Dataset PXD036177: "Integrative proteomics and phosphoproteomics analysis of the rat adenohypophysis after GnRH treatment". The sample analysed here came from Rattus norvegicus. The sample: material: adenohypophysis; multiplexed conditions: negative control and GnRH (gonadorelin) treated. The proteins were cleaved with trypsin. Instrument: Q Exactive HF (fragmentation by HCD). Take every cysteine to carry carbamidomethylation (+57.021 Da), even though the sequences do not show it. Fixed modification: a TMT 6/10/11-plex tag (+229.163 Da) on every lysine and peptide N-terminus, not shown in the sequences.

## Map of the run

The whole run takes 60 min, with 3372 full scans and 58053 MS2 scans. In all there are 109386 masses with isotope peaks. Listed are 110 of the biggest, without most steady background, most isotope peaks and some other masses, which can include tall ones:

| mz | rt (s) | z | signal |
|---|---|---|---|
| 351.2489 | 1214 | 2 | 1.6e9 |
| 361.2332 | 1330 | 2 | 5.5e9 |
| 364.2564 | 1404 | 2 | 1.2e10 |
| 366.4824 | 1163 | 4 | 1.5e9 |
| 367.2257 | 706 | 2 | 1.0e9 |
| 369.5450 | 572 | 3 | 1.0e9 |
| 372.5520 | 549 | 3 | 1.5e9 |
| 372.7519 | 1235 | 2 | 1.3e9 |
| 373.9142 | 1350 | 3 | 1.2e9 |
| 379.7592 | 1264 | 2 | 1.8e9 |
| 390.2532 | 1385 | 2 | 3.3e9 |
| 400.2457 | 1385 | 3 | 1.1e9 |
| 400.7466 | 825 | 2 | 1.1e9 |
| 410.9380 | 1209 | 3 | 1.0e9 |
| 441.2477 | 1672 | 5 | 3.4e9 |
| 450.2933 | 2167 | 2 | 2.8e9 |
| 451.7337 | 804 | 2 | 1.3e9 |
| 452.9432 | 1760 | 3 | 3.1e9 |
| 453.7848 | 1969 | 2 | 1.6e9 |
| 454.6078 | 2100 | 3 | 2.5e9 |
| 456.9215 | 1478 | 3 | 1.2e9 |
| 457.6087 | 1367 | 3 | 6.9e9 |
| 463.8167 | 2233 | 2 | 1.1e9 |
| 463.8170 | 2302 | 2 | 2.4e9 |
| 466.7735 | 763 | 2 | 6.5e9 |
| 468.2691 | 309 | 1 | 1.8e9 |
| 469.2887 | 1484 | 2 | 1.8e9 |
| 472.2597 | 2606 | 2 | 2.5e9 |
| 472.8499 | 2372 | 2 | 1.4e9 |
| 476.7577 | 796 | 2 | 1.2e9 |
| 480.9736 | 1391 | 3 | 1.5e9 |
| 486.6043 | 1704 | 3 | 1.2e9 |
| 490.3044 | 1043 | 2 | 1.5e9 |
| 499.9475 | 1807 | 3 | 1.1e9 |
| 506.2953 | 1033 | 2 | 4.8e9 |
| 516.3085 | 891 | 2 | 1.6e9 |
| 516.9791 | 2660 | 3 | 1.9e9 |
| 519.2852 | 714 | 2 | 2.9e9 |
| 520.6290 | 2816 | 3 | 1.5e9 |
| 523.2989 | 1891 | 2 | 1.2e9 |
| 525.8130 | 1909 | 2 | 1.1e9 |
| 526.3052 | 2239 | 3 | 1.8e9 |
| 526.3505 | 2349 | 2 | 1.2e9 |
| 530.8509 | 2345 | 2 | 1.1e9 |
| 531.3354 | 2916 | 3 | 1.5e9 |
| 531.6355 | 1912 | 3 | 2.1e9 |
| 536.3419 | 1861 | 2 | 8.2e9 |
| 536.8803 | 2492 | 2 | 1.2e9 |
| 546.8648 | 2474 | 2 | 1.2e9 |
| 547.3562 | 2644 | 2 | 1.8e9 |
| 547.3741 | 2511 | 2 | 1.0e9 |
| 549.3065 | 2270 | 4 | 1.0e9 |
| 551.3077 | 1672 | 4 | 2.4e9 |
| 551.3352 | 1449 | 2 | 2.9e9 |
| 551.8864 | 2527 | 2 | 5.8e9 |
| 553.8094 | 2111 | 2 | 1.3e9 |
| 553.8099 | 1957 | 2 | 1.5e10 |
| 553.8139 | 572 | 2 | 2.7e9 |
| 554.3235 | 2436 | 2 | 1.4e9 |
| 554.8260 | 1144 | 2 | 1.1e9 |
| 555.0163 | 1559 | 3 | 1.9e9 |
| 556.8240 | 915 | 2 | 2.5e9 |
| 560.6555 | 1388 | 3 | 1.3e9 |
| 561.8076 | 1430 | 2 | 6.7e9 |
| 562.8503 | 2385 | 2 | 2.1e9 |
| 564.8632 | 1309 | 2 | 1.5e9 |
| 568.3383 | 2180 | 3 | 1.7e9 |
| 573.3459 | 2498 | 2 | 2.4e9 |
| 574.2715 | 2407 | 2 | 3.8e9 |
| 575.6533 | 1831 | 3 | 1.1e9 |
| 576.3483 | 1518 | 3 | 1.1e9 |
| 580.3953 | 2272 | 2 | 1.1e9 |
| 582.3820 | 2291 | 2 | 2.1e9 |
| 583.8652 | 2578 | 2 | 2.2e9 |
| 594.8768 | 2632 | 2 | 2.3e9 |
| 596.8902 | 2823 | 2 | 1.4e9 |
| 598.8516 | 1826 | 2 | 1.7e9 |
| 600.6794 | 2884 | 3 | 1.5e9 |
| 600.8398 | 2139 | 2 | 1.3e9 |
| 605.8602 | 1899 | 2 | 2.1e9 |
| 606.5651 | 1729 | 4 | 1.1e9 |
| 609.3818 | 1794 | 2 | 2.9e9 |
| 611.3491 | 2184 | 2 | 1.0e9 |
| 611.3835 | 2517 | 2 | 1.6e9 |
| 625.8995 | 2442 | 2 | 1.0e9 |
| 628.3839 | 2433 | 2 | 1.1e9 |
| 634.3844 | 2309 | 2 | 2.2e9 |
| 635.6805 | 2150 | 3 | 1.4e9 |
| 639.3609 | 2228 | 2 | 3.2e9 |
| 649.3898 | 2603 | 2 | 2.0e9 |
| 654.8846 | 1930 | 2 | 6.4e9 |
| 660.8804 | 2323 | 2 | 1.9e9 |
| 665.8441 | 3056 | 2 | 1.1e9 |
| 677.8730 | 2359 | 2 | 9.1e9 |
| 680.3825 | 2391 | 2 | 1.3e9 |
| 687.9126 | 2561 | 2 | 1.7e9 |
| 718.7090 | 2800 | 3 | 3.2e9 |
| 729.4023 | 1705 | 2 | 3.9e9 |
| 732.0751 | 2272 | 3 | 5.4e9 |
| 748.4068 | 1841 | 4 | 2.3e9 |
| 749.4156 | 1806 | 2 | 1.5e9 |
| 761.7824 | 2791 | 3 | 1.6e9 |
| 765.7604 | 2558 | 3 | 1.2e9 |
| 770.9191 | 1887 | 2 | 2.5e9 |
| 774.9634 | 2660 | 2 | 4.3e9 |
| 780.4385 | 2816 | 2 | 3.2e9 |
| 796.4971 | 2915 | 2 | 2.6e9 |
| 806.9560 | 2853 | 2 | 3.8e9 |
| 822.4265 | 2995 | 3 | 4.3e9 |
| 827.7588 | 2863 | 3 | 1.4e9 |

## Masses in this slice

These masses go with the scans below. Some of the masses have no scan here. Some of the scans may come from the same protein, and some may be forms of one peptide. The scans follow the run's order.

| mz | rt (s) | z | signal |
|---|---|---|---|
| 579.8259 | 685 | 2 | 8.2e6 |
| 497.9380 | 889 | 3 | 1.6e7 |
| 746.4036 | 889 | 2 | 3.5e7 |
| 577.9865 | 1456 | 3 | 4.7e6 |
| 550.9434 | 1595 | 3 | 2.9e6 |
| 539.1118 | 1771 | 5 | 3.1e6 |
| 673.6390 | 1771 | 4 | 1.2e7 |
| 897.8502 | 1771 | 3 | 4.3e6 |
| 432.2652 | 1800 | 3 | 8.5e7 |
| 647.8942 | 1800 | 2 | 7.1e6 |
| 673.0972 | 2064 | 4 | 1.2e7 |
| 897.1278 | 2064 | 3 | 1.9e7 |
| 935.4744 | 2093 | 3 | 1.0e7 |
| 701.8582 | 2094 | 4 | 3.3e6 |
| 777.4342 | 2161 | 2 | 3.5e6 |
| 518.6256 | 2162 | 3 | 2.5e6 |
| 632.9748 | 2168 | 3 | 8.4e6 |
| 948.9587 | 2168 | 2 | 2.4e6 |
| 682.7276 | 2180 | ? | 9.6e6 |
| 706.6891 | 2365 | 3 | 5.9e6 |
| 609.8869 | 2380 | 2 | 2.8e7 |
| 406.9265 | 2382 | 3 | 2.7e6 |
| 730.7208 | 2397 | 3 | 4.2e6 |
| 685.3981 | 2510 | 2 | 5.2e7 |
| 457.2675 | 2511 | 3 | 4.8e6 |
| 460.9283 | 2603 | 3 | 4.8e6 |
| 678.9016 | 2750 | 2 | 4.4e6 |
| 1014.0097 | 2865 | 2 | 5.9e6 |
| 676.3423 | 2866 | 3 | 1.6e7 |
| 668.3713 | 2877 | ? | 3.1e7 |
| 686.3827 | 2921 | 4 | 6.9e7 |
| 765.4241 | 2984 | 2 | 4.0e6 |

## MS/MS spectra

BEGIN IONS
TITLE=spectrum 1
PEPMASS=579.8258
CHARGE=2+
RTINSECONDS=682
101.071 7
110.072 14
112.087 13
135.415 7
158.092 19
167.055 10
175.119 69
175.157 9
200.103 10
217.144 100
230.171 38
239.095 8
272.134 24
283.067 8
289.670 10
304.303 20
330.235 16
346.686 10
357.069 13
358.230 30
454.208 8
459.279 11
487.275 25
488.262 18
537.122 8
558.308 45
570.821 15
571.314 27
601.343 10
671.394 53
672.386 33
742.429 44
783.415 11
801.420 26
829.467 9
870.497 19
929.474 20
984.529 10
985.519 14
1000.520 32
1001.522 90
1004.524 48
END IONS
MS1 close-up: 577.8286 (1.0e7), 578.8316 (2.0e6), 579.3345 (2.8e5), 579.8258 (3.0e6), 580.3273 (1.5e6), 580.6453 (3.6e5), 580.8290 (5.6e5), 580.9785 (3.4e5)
Peak identities: 175.119: y1+ | 488.262: y4+ | 601.343: y5+ | 672.386: y6+ | 801.420: y7+ | 358.230: b1+ | 487.275: b2+ | 558.308: b3+ | 671.394: b4+ | 742.429: b5+ | 870.497: b6+ | 984.529: b7+ | 158.092: y1-NH3+ | 272.134: y2-NH3+ | 783.415: y7-H2O+ | 330.235: a1+ | 459.279: a2+ | 570.821: parent-H2O++ | 571.314: parent-NH3++ | 200.103: int AQ | 101.071: immonium Q | 112.087: immonium R-NH3 | 230.171: cleaved tag
Best match: QEAIAQNR
Match confidence: firm

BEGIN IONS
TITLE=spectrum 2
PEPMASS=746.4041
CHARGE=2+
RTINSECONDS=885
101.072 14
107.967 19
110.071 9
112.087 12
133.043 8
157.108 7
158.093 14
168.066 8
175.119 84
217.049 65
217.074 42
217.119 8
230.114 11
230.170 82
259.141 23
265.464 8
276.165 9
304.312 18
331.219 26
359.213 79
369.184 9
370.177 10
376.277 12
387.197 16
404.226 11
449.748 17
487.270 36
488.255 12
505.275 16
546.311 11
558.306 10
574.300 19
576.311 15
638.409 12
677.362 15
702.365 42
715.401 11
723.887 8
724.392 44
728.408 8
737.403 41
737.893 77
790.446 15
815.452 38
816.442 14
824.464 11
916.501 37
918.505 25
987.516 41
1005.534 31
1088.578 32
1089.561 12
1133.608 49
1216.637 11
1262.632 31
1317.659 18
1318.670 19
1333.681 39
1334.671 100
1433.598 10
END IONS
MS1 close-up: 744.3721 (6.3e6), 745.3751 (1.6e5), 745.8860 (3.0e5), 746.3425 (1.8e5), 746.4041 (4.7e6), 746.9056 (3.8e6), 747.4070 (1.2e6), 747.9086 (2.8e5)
Peak identities: 175.119: y1+ | 276.165: y2+ | 404.226: y3+ | 505.275: y4+ | 576.311: y5+ | 677.362: y6+ | 790.446: y7+ | 918.505: y8+ | 1005.534: y9+ | 1133.608: y10+ | 359.213: b1+ | 487.270: b2+ | 574.300: b3+ | 702.365: b4+ | 815.452: b5+ | 916.501: b6+ | 987.516: b7+ | 1088.578: b8+ | 1216.637: b9+ | 1317.659: b10+ | 157.108: y1-H2O+ | 158.093: y1-NH3+ | 259.141: y2-NH3+ | 387.197: y3-NH3+ | 488.255: y4-NH3+ | 558.306: y5-H2O+ | 331.219: a1+ | 546.311: a3+ | 737.403: parent-H2O++ | 737.893: parent-NH3++ | 230.114: int TQ | 101.072: immonium Q | 112.087: immonium R-NH3 | 230.170: cleaved tag | 1318.670: b10+ 13C
Best match: EQSQLTATQTR
Match confidence: firm

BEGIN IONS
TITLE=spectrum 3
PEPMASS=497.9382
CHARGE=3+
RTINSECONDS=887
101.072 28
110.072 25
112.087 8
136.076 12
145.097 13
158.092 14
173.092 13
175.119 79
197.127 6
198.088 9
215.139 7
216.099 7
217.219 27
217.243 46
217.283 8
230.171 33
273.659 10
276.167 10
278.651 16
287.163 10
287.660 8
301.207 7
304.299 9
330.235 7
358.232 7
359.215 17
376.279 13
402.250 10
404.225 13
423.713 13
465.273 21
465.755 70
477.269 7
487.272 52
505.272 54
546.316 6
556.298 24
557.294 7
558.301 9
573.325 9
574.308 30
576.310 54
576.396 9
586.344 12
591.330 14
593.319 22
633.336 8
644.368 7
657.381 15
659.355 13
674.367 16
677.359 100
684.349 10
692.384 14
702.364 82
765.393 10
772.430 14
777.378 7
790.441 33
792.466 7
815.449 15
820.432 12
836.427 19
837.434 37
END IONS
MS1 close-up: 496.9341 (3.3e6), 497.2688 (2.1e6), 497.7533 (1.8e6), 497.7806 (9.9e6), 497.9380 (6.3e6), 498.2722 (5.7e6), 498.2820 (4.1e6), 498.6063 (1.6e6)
Same neutral mass as scan 2, at another charge and at about the same time. Shared peaks include scan 2's b5+, y1+, y2+, y3+, y4+, y5+, y6+ and y7+.
Peak identities: 175.119: y1+ | 276.167: y2+ | 404.225: y3+ | 505.272: y4+ | 576.310: y5+ | 677.359: y6+ | 790.441: y7+ | 359.215: b1+ | 487.272: b2+ | 574.308: b3+ | 702.364: b4+ | 815.449: b5+ | 158.092: y1-NH3+ | 558.301: y5-H2O+ | 659.355: y6-H2O+ | 772.430: y7-H2O+ | 556.298: b3-H2O+ | 684.349: b4-H2O+ | 546.316: a3+ | 674.367: a4+ | 145.097: int TA-CO | 173.092: int TA | 197.127: int LT-H2O | 198.088: int QS-H2O | 215.139: int LT | 216.099: int QS | 101.072: immonium Q | 112.087: immonium R-NH3 | 230.171: cleaved tag
Best match: EQSQLTATQTR
Match confidence: firm

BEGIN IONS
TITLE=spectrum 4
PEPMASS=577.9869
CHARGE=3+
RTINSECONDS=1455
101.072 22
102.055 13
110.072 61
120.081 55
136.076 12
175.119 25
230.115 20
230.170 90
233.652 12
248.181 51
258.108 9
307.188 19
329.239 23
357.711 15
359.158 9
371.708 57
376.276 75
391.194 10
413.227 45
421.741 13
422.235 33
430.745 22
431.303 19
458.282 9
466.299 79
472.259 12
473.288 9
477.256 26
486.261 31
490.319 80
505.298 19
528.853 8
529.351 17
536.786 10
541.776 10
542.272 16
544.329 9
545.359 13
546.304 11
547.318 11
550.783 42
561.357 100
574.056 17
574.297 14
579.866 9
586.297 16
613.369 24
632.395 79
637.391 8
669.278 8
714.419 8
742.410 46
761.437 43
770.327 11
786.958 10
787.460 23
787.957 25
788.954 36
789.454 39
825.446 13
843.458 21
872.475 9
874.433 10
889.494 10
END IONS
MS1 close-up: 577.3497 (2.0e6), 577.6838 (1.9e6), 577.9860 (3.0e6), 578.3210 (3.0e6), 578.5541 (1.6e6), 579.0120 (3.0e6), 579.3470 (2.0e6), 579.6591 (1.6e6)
Peak identities: 376.276: y1+ | 490.319: y2+ | 561.357: y3+ | 632.395: y4+ | 761.437: y5+ | 889.494: y6+ | 329.239: b1+ | 466.299: b2+ | 233.652: b2++ | 613.369: b3+ | 307.188: b3++ | 742.410: b4+ | 371.708: b4++ | 843.458: b5+ | 422.235: b5++ | 486.261: b6++ | 550.783: b7++ | 586.297: b8++ | 473.288: y2-NH3+ | 544.329: y3-NH3+ | 872.475: y6-NH3+ | 825.446: b5-H2O+ | 413.227: b5-H2O++ | 477.256: b6-H2O++ | 541.776: b7-H2O++ | 542.272: b7-NH3++ | 714.419: a4+ | 230.115: int TQ | 258.108: int QE | 359.158: int ETQ | 101.072: immonium Q | 102.055: immonium E | 110.072: immonium H | 120.081: immonium F | 230.170: cleaved tag
Best match: VHFETQEAANK
Match confidence: firm

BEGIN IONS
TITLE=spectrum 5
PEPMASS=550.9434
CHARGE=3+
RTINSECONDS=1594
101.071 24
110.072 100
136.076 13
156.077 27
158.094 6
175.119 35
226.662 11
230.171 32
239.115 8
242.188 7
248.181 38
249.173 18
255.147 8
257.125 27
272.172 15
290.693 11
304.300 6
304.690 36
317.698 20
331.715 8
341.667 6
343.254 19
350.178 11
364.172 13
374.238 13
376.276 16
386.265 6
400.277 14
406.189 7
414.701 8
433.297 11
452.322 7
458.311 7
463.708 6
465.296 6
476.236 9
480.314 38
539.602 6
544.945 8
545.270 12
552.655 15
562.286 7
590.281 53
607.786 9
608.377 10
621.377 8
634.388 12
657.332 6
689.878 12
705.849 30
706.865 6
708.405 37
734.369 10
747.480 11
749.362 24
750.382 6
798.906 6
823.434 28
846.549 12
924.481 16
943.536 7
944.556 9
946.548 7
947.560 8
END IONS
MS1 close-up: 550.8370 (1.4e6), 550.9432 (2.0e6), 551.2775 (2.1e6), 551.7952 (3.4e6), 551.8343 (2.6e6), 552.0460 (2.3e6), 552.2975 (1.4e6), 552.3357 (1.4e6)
Peak identities: 175.119: y1+ | 458.311: y4+ | 621.377: y5+ | 708.405: y6+ | 823.434: y7+ | 924.481: y8+ | 476.236: b2+ | 590.281: b3+ | 364.172: b4++ | 414.701: b5++ | 158.094: y1-NH3+ | 406.189: b5-NH3++ | 562.286: a3+ | 544.945: parent-H2O+++ | 545.270: parent-NH3+++ | 110.072: immonium H | 136.076: immonium Y | 230.171: cleaved tag
Best match: DMNHTN[Deamidated]SYGIIR
Match confidence: firm

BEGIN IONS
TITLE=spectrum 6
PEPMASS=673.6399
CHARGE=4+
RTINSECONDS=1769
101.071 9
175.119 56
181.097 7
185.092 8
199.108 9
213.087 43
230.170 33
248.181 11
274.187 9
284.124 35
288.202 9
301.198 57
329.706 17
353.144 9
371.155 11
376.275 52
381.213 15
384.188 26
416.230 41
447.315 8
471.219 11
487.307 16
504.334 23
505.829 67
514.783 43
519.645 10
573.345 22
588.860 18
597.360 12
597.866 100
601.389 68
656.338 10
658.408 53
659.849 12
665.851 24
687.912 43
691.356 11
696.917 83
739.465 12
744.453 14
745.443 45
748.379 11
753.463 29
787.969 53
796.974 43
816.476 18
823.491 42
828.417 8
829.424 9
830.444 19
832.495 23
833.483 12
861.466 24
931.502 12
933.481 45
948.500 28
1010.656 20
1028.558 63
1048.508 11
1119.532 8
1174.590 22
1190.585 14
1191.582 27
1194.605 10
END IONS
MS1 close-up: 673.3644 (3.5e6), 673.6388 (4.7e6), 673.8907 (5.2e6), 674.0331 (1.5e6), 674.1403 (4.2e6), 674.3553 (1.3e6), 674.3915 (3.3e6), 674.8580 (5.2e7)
Peak identities: 376.275: y1+ | 504.334: y2+ | 601.389: y3+ | 301.198: y3++ | 658.408: y4+ | 329.706: y4++ | 745.443: y5+ | 816.476: y6+ | 931.502: y7+ | 1028.558: y8+ | 514.783: y8++ | 505.829: b6++ | 597.866: b8++ | 696.917: b10++ | 753.463: b11++ | 796.974: b12++ | 832.495: b13++ | 487.307: y2-NH3+ | 588.860: b8-H2O++ | 687.912: b10-H2O++ | 744.453: b11-H2O++ | 787.969: b12-H2O++ | 823.491: b13-H2O++ | 181.097: int PT-H2O | 185.092: int PS | 199.108: int PT | 213.087: int PD | 284.124: int APD | 371.155: int SAPD | 101.071: immonium Q | 230.170: cleaved tag
Best match: AKPSPAPSPTISAPDASGPQK
Match confidence: firm

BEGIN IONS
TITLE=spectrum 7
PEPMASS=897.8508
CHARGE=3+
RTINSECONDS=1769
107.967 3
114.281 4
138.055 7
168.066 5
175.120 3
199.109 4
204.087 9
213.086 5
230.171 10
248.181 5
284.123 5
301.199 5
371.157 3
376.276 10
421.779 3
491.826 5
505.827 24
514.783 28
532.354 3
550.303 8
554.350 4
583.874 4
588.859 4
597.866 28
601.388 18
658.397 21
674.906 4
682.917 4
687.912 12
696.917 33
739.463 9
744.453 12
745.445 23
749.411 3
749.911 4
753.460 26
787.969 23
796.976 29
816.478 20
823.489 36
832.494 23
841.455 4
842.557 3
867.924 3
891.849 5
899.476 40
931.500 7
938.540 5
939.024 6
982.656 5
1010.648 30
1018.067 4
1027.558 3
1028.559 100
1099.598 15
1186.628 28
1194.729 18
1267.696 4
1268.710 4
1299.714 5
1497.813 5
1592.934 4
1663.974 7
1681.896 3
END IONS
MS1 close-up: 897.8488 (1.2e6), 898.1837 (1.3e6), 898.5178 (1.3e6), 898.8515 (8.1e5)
Same neutral mass as scan 6, in a different charge state and at about the same time. Recurring here: scan 6's y1+, y3+, y3++, y5+, y6+, y7+, y8+ and y8++.
Peak identities: 376.276: y1+ | 601.388: y3+ | 301.199: y3++ | 745.445: y5+ | 816.478: y6+ | 931.500: y7+ | 1028.559: y8+ | 514.783: y8++ | 1099.598: y9+ | 550.303: y9++ | 1186.628: y10+ | 1299.714: y11+ | 1497.813: y13+ | 749.411: y13++ | 1681.896: y15+ | 841.455: y15++ | 842.557: b4+ | 421.779: b4++ | 1010.648: b6+ | 505.827: b6++ | 554.350: b7++ | 1194.729: b8+ | 597.866: b8++ | 696.917: b10++ | 753.460: b11++ | 1592.934: b12+ | 796.976: b12++ | 1663.974: b13+ | 832.494: b13++ | 938.540: b15++ | 588.859: b8-H2O++ | 687.912: b10-H2O++ | 744.453: b11-H2O++ | 787.969: b12-H2O++ | 823.489: b13-H2O++ | 891.849: parent-H2O+++ | 199.109: int PT | 213.086: int PD | 284.123: int APD | 371.157: int SAPD | 230.171: cleaved tag | 749.911: y13++ 13C
Best match: AKPSPAPSPTISAPDASGPQK
Match confidence: firm

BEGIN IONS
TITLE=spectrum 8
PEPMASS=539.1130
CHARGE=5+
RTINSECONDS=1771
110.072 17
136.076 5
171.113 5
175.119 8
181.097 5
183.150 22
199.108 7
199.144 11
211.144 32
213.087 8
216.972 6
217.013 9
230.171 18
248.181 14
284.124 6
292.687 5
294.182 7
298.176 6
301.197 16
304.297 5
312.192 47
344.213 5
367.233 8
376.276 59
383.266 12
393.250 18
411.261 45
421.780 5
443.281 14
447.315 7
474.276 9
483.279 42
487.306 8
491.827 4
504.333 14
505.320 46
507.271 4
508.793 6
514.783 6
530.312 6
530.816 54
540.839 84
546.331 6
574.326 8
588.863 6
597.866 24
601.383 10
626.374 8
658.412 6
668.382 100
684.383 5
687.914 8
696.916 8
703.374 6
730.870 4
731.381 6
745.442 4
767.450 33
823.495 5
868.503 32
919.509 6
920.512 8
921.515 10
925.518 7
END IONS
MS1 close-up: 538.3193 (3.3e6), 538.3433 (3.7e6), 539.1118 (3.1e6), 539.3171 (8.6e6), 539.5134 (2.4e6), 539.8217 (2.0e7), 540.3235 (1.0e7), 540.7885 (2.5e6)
Same neutral mass as scan 6, at another charge and at about the same time. The peaks in common include that scan's b10++, y1+, y2+, y3+, y3++, y4+, y5+ and y8++.
Peak identities: 376.276: y1+ | 504.333: y2+ | 601.383: y3+ | 301.197: y3++ | 658.412: y4+ | 745.442: y5+ | 514.783: y8++ | 421.780: b4++ | 597.866: b8++ | 696.916: b10++ | 487.306: y2-NH3+ | 292.687: y3-NH3++ | 588.863: b8-H2O++ | 687.914: b10-H2O++ | 823.495: b13-H2O++ | 230.171: cleaved tag
Best match: AKPSPAPSPTISAPDASGPQK
Match confidence: good

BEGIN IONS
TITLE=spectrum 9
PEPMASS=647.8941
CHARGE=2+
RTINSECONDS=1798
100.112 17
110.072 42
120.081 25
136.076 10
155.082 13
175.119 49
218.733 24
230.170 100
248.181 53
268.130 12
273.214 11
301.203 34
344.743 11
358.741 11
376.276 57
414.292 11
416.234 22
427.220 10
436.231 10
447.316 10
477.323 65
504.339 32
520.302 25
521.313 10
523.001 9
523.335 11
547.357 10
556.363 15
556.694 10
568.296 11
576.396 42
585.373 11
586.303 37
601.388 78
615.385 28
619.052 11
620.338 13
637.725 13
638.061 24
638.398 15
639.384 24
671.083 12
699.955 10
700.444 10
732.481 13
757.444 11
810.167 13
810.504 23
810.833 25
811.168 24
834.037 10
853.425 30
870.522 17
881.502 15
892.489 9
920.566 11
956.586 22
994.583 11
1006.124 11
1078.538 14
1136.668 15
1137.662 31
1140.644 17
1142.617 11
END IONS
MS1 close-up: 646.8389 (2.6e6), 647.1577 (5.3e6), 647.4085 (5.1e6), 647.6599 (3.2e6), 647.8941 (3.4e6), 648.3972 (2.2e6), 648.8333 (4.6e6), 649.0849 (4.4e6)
Peak identities: 175.119: y1+ | 881.502: y8+ | 994.583: y9+ | 301.203: b1+ | 414.292: b2+ | 757.444: b6+ | 870.522: b7+ | 273.214: a1+ | 639.384: parent-NH3++ | 110.072: immonium H | 230.170: cleaved tag
Best match: AISAANLHLR
Match confidence: firm

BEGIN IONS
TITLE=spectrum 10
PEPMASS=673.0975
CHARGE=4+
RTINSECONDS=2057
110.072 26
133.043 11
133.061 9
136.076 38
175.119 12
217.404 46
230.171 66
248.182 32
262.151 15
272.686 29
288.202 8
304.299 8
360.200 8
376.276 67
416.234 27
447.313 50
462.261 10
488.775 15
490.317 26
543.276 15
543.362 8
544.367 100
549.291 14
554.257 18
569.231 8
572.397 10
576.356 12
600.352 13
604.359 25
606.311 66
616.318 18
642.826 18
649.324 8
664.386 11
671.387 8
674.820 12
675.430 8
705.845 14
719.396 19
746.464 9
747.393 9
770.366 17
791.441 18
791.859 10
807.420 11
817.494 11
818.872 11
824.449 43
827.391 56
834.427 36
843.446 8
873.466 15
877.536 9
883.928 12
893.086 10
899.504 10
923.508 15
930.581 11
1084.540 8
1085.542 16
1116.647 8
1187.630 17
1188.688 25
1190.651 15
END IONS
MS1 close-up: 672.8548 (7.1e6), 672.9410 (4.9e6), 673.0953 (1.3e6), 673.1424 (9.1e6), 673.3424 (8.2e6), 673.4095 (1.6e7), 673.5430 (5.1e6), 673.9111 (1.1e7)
Peak identities: 376.276: y1+ | 490.317: y2+ | 604.359: y3+ | 824.449: y5+ | 923.508: y6+ | 462.261: y6++ | 873.466: b5+ | 1085.542: b7+ | 543.276: b7++ | 705.845: b10++ | 770.366: b11++ | 827.391: b12++ | 883.928: b13++ | 807.420: y5-NH3+ | 818.872: b12-NH3++ | 569.231: int PNNEN | 110.072: immonium H | 136.076: immonium Y | 230.171: cleaved tag
Best match: YLTEHPDPNNENIVGYNNK
Match confidence: firm

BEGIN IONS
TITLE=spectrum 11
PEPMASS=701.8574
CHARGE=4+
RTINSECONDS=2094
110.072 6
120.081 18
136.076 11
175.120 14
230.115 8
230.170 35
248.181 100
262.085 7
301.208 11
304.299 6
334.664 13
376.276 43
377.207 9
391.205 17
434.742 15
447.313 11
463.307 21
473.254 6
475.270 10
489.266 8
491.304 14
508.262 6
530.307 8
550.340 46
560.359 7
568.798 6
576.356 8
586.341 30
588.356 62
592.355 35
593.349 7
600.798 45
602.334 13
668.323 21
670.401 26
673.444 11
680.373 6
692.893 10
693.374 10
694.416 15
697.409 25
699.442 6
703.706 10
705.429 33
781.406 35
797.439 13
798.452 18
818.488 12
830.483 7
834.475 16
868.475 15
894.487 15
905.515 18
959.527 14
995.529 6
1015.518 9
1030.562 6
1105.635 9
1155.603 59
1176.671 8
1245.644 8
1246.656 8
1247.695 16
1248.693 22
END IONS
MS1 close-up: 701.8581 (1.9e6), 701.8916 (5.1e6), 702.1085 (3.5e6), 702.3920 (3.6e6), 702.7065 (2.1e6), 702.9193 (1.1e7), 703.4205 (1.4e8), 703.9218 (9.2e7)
Peak identities: 376.276: y1+ | 463.307: y2+ | 550.340: y3+ | 697.409: y4+ | 798.452: y5+ | 668.323: b4+ | 334.664: b4++ | 781.406: b5+ | 391.205: b5++ | 894.487: b6+ | 995.529: b7+ | 489.266: b7-H2O++ | 110.072: immonium H | 120.081: immonium F | 136.076: immonium Y | 230.170: cleaved tag
Best match: HGDEIITSTTSNYETQTFSSK
Match confidence: good
Likely co-fragmented peptide: QDLPNAM[Oxidation]NAAEITDK [z=3] - 473.254: b2+ | 491.304: y2+ | 586.341: b3+ | 592.355: y3+ | 797.439: b5+ | 834.475: y5+ | 868.475: b6+ | 905.515: y6+

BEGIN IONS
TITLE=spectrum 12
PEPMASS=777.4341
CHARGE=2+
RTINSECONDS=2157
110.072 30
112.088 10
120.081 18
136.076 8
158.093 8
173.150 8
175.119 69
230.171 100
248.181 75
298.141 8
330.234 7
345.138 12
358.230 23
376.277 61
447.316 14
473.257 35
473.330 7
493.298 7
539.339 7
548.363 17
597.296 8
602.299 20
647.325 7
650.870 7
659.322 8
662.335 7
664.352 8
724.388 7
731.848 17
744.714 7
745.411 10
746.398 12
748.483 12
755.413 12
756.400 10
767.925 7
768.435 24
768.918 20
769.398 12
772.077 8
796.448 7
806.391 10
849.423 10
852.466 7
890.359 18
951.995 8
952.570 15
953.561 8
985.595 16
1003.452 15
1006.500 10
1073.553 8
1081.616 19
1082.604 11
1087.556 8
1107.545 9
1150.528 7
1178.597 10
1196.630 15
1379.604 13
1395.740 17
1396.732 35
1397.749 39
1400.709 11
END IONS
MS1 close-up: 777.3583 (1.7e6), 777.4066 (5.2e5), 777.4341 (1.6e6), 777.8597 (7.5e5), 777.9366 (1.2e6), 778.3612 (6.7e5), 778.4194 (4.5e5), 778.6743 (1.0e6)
Peak identities: 376.277: y1+ | 447.316: y2+ | 548.363: y3+ | 748.483: y5+ | 952.570: y7+ | 1081.616: y8+ | 1196.630: y9+ | 358.230: b1+ | 473.257: b2+ | 602.299: b3+ | 659.322: b4+ | 806.391: b5+ | 1006.500: b7+ | 1107.545: b8+ | 1178.597: b9+ | 330.234: a1+ | 768.435: parent-H2O++ | 768.918: parent-NH3++ | 120.081: immonium F | 230.171: cleaved tag
Best match: QN[Deamidated]EGFSLTAK
Match confidence: firm

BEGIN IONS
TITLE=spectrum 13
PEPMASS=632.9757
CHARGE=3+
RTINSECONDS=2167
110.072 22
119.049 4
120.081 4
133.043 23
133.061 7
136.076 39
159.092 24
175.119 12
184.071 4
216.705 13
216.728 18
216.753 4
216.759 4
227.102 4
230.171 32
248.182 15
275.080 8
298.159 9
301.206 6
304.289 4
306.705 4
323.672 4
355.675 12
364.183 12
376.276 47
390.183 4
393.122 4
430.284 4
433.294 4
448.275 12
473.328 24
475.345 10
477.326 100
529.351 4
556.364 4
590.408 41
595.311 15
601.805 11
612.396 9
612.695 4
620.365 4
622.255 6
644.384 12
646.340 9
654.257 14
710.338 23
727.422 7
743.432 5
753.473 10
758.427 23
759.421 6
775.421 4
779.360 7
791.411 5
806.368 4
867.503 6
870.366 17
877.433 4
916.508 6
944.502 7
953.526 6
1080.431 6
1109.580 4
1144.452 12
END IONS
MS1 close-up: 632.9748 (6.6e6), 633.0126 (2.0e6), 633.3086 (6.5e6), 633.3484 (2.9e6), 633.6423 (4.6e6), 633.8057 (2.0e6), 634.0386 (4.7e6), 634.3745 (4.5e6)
Peak identities: 376.276: y1+ | 477.326: y2+ | 590.408: y3+ | 753.473: y4+ | 867.503: y5+ | 301.206: b1+ | 448.275: b2+ | 595.311: b3+ | 710.338: b4+ | 870.366: b5+ | 1144.452: b7+ | 646.340: b4-CH4SO+ | 806.368: b5-CH4SO+ | 275.080: int CN | 120.081: immonium F | 133.043: immonium C(cam) | 136.076: immonium Y | 230.171: cleaved tag
Best match: AFM[Oxidation]DCCNYITK
Match confidence: firm

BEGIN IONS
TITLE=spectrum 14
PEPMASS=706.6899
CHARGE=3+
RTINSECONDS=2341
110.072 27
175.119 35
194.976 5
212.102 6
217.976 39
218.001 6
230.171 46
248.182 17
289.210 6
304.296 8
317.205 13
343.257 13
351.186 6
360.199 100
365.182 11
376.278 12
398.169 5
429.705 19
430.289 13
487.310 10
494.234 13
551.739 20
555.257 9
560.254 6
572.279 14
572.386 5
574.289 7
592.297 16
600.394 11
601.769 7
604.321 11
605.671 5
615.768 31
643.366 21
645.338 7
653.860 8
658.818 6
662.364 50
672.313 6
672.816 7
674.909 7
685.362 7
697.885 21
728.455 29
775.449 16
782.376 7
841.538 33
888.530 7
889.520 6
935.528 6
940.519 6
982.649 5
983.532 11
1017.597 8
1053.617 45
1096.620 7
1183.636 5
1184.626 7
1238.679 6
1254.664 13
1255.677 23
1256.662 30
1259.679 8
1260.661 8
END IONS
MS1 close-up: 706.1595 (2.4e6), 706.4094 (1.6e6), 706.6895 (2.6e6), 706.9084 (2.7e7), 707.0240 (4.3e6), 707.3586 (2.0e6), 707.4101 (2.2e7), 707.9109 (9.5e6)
Peak identities: 175.119: y1+ | 662.364: y5+ | 775.449: y6+ | 888.530: y7+ | 1260.661: y10+ | 317.205: b1+ | 592.297: b4+ | 365.182: b5++ | 429.705: b6++ | 551.739: b8++ | 615.768: b9++ | 672.313: b10++ | 645.338: y5-NH3+ | 574.289: b4-H2O+ | 289.210: a1+ | 110.072: immonium H | 230.171: cleaved tag | 672.816: b10++ 13C
Best match: SGMSHEEDQLIPNLYR
Match confidence: firm
Likely co-fragmented peptide: SLGLQLPDGQR [z=2] - 360.199: y3+ | 430.289: b2+ | 487.310: b3+ | 572.279: y5+ | 600.394: b4+ | 685.362: y6+ | 728.455: b5+ | 841.538: b6+ | 983.532: y9+ | 1053.617: b8+ | 1096.620: y10+

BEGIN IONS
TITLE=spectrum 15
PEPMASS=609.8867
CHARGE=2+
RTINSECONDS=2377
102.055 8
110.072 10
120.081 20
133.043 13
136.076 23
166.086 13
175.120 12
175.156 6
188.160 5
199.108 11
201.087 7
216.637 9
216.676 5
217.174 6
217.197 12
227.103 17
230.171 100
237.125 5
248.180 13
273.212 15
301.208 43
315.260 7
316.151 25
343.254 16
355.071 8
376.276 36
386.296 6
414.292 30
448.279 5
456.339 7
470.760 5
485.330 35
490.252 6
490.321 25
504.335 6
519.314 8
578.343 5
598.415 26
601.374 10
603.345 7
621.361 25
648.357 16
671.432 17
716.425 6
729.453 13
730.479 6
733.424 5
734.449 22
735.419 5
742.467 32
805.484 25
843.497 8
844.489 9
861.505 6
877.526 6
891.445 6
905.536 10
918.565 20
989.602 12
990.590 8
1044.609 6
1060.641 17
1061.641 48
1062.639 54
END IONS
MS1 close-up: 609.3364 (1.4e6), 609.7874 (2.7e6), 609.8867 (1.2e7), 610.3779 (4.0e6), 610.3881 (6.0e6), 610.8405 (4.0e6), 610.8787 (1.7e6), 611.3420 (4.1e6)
Peak identities: 376.276: y1+ | 490.321: y2+ | 621.361: y3+ | 734.449: y4+ | 805.484: y5+ | 918.565: y6+ | 301.208: b1+ | 414.292: b2+ | 485.330: b3+ | 598.415: b4+ | 729.453: b5+ | 843.497: b6+ | 273.212: a1+ | 386.296: a2+ | 601.374: parent-NH3++ | 230.171: cleaved tag
Best match: ALALMNK
Match confidence: firm

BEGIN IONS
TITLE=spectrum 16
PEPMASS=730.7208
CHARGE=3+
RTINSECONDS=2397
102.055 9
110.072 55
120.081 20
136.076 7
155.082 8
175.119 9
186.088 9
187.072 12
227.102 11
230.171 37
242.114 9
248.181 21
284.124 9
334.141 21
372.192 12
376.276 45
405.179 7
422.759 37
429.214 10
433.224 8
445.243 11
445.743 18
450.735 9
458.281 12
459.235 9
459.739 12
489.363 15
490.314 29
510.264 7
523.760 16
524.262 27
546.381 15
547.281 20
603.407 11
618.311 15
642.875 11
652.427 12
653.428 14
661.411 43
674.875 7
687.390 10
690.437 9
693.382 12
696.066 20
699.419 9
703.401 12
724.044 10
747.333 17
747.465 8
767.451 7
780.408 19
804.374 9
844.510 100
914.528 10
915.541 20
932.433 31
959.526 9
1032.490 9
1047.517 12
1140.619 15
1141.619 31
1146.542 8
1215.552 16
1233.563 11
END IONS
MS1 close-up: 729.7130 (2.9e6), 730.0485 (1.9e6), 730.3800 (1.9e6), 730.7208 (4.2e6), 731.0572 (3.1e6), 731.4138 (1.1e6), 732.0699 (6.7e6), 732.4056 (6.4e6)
Peak identities: 376.276: y1+ | 490.314: y2+ | 603.407: y3+ | 690.437: y4+ | 747.465: y5+ | 844.510: y6+ | 422.759: y6++ | 458.281: b2+ | 618.311: b3+ | 804.374: b5+ | 932.433: b6+ | 1146.542: b8+ | 1233.563: b9+ | 1215.552: b9-H2O+ | 242.114: int PGS | 102.055: immonium E | 230.171: cleaved tag
Best match: DICEGQVN[Deamidated]SLPGSINK
Match confidence: fair

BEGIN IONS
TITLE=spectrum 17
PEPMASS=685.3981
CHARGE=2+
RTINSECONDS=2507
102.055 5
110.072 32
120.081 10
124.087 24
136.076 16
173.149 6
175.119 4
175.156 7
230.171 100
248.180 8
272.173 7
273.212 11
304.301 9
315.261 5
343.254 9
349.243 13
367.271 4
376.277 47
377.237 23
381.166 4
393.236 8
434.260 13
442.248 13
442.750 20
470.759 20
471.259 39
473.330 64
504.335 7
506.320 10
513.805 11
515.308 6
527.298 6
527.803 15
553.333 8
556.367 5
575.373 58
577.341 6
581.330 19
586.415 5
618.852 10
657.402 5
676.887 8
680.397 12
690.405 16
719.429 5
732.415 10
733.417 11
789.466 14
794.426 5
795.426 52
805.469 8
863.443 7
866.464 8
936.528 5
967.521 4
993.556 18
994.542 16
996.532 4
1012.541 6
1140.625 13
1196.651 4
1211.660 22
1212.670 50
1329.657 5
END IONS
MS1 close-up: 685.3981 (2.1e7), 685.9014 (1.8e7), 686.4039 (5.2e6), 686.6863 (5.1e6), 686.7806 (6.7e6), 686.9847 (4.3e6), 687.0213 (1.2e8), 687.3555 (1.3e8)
Peak identities: 376.277: y1+ | 504.335: y2+ | 575.373: y3+ | 690.405: y4+ | 789.466: y5+ | 936.528: y6+ | 993.556: y7+ | 377.237: b1+ | 434.260: b2+ | 581.330: b3+ | 680.397: b4+ | 795.426: b5+ | 866.464: b6+ | 349.243: a1+ | 553.333: a3+ | 676.887: parent-NH3++ | 120.081: immonium F | 230.171: cleaved tag
Best match: FGFVDAQK
Match confidence: firm

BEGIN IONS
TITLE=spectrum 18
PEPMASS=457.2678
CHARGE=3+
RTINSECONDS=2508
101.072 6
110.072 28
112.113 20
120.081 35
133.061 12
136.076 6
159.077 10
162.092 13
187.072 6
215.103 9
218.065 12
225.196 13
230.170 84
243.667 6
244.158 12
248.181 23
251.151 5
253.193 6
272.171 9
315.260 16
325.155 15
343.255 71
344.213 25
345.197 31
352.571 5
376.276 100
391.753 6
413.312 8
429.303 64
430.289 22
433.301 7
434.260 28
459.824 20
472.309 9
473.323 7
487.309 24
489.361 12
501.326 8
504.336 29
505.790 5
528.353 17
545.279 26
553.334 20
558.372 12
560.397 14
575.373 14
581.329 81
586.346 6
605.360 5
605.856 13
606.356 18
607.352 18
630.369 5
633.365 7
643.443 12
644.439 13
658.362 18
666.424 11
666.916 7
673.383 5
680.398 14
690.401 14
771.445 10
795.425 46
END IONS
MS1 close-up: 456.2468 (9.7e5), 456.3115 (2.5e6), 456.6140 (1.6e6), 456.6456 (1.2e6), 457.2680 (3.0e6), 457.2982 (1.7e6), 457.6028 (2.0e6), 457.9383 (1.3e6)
Same neutral mass as scan 17, at another charge and at about the same time. The peaks in common include that scan's b2+, b3+, b4+, b5+, y1+, y2+, y3+ and y4+.
Peak identities: 376.276: y1+ | 504.336: y2+ | 575.373: y3+ | 690.401: y4+ | 434.260: b2+ | 581.329: b3+ | 680.398: b4+ | 795.425: b5+ | 487.309: y2-NH3+ | 244.158: y2-NH3++ | 553.334: a3+ | 101.072: immonium Q | 120.081: immonium F | 230.170: cleaved tag
Best match: FGFVDAQK
Match confidence: firm

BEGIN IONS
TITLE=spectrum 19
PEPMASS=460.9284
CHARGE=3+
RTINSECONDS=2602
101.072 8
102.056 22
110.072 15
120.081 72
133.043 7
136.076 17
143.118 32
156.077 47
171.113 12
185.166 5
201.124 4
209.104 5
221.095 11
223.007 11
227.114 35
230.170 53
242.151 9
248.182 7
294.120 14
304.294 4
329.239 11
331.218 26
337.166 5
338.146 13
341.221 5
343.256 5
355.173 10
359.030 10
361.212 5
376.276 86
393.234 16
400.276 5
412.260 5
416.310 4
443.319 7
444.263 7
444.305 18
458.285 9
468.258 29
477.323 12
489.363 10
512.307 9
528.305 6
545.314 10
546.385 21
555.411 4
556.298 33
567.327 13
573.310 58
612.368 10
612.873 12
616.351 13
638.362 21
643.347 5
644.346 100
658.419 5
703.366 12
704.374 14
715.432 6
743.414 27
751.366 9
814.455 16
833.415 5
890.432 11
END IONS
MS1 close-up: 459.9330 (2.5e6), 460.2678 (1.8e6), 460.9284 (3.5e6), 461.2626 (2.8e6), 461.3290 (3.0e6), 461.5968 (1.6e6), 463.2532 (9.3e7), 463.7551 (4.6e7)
Peak identities: 156.077: y1+ | 227.114: y2+ | 355.173: y3+ | 468.258: y4+ | 567.327: y5+ | 638.362: y6+ | 329.239: b1+ | 444.263: b2+ | 573.310: b3+ | 644.346: b4+ | 743.414: b5+ | 814.455: b6+ | 209.104: y2-H2O+ | 338.146: y3-NH3+ | 545.314: a3+ | 616.351: a4+ | 242.151: int AVA | 341.221: int VLQ | 101.072: immonium Q | 102.056: immonium E | 110.072: immonium H | 230.170: cleaved tag
Best match: VDEAVAVLQAH
Match confidence: firm

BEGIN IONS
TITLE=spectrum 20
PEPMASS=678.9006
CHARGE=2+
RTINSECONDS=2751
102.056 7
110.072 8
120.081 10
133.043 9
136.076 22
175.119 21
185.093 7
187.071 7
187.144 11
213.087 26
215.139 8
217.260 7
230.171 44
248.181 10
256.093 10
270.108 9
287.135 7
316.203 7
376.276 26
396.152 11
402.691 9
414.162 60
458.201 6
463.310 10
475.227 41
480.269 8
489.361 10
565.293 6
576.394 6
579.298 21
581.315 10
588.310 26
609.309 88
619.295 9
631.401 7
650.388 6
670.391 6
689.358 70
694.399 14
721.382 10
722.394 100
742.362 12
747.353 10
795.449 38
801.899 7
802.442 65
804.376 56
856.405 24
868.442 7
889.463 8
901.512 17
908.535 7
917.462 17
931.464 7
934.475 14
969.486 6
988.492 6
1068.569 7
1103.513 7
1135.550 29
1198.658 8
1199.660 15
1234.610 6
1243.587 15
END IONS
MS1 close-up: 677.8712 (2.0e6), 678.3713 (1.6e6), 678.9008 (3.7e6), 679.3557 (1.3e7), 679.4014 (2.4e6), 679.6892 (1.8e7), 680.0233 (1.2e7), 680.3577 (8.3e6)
Peak identities: 376.276: y1+ | 489.361: y2+ | 721.382: b4+ | 868.442: b5+ | 670.391: parent-NH3++ | 102.056: immonium E | 120.081: immonium F | 230.171: cleaved tag
Best match: NTFEFLK
Match confidence: fair
Close rivals: EFQSFLK, speculative
More than one peptide fits the precursor and some of the fragments.

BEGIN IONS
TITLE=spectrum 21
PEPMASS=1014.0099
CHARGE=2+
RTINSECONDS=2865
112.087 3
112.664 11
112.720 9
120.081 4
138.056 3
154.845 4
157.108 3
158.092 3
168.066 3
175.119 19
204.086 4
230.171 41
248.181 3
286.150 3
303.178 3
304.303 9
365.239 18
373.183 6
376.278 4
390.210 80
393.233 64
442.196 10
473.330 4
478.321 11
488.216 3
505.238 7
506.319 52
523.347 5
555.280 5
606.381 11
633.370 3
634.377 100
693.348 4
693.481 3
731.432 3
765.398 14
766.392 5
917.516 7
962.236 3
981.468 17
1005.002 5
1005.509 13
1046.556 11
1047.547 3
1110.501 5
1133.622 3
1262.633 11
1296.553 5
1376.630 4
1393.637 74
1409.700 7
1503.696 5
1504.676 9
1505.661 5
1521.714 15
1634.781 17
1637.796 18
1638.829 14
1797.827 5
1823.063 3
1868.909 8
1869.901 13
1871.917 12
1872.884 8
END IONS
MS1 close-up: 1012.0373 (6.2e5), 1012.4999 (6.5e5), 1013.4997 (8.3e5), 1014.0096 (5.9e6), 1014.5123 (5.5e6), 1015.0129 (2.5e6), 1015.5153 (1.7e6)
Peak identities: 175.119: y1+ | 303.178: y2+ | 390.210: y3+ | 505.238: y4+ | 765.398: y6+ | 981.468: y8+ | 1110.501: y9+ | 1393.637: y11+ | 1521.714: y12+ | 1634.781: y13+ | 393.233: b1+ | 506.319: b2+ | 634.377: b3+ | 731.432: b4+ | 917.516: b5+ | 1046.556: b6+ | 1262.633: b8+ | 1409.700: b9+ | 1637.796: b11+ | 157.108: y1-H2O+ | 158.092: y1-NH3+ | 286.150: y2-NH3+ | 373.183: y3-NH3+ | 488.216: y4-NH3+ | 1376.630: y11-NH3+ | 1503.696: y12-H2O+ | 1504.676: y12-NH3+ | 365.239: a1+ | 478.321: a2+ | 606.381: a3+ | 1005.002: parent-H2O++ | 1005.509: parent-NH3++ | 112.087: immonium R-NH3 | 120.081: immonium F | 230.171: cleaved tag
Best match: YIQPWESEFIDSQR
Match confidence: firm

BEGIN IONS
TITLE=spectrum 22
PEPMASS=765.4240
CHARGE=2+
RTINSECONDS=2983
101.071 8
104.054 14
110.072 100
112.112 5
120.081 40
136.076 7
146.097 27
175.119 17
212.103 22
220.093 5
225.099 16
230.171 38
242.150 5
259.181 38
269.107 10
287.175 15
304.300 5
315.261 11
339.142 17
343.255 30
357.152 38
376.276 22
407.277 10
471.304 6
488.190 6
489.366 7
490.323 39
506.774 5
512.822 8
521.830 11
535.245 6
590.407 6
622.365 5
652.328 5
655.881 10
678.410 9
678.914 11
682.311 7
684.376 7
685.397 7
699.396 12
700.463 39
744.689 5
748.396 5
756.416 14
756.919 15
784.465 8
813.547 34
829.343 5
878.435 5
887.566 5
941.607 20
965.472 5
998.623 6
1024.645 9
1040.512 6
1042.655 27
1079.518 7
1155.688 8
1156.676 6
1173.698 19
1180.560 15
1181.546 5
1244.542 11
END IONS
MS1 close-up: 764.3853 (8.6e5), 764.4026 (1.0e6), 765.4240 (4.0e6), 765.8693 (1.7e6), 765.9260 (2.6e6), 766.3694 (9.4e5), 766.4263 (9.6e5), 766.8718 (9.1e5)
Peak identities: 220.093: y2+ | 357.152: y3+ | 488.190: y4+ | 1040.512: y9+ | 343.255: b1+ | 490.323: b2+ | 700.463: b4+ | 813.547: b5+ | 941.607: b6+ | 1042.655: b7+ | 1173.698: b8+ | 655.881: b9++ | 699.396: b10++ | 339.142: y3-H2O+ | 1024.645: b7-H2O+ | 1155.688: b8-H2O+ | 1156.676: b8-NH3+ | 315.261: a1+ | 756.416: parent-H2O++ | 756.919: parent-NH3++ | 225.099: int HS | 242.150: int IQ | 269.107: int MH | 684.376: int PLIQTM | 101.071: immonium Q | 104.054: immonium M | 110.072: immonium H | 120.081: immonium F | 230.171: cleaved tag
Best match: LFPLIQTMHSN
Match confidence: firm

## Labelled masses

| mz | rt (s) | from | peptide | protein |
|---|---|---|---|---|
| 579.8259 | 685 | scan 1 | QEAIAQNR | Prpf8 |
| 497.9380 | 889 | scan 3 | EQSQLTATQTR | Prpf8 |
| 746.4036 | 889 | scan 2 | EQSQLTATQTR | Prpf8 |
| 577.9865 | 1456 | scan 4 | VHFETQEAANK | a variant or close relative of Pabpc1 |
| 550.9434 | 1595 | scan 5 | DMNHTN[Deamidated]SYGIIR | Prpf8 |
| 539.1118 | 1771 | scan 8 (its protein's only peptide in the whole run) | AKPSPAPSPTISAPDASGPQK | Pex19 (rests on one peptide) |
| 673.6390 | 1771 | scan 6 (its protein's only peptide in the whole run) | AKPSPAPSPTISAPDASGPQK | Pex19 (rests on one peptide) |
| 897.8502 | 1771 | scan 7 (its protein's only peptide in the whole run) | AKPSPAPSPTISAPDASGPQK | Pex19 (rests on one peptide) |
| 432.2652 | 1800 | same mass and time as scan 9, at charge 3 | AISAANLHLR | Prpf8 |
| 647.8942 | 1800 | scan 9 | AISAANLHLR | Prpf8 |
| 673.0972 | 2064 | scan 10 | YLTEHPDPNNENIVGYNNK | Prpf8 |
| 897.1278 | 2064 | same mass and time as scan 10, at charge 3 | YLTEHPDPNNENIVGYNNK | Prpf8 |
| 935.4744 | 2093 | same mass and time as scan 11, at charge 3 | HGDEIITSTTSNYETQTFSSK | Prpf8 |
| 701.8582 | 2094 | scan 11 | HGDEIITSTTSNYETQTFSSK | Prpf8 |
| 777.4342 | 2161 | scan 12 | QN[Deamidated]EGFSLTAK | C3 |
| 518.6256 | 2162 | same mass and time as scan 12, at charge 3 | QN[Deamidated]EGFSLTAK | C3 |
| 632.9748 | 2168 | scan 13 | AFM[Oxidation]DCCNYITK | C3 |
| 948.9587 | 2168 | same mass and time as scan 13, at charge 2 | AFM[Oxidation]DCCNYITK | C3 |
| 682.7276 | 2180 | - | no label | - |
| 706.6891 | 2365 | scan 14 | SGMSHEEDQLIPNLYR | Prpf8 |
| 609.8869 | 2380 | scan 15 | ALALMNK | C3 |
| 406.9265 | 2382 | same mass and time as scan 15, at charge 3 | ALALMNK | C3 |
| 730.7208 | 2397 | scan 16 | DICEGQVN[Deamidated]SLPGSINK (uncertain) | C3, if the peptide is right |
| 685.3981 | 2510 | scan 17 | FGFVDAQK | Prpf8 |
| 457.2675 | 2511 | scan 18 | FGFVDAQK | Prpf8 |
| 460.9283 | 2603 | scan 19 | VDEAVAVLQAH | Pabpc1 |
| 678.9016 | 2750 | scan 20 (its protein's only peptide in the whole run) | NTFEFLK (uncertain) | Clk3, if the peptide is right (rests on one peptide) |
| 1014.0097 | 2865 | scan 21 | YIQPWESEFIDSQR | Prpf8 |
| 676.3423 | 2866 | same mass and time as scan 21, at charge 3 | YIQPWESEFIDSQR | Prpf8 |
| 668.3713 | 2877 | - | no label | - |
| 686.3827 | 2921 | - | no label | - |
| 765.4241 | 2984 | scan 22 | LFPLIQTMHSN | a variant or close relative of Pabpc1 |

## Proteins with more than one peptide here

- Scans 1, 2, 3, 5, 9, 10, 11, 14, 17, 18 and 21: 9 peptides of Pre-mRNA-processing-splicing factor 8 (Prpf8, G3V6H2). These scans cover residues 51-58, 1021-1032, 1113-1131, 1355-1384, 1394-1401, 2035-2045, 2050-2070 and 2077-2086 of its 2335 residues.
- Scans 4, 19 and 22: 3 peptides of Polyadenylate-binding protein 1 (Pabpc1, Q9EPH8) or of its close relatives.
- Scans 12, 13 and 15: 3 peptides of Complement C3 (C3, P01026). These scans cover residues 723-733, 1195-1201 and 1326-1335 of its 1663 residues. Scan 16 may belong here too.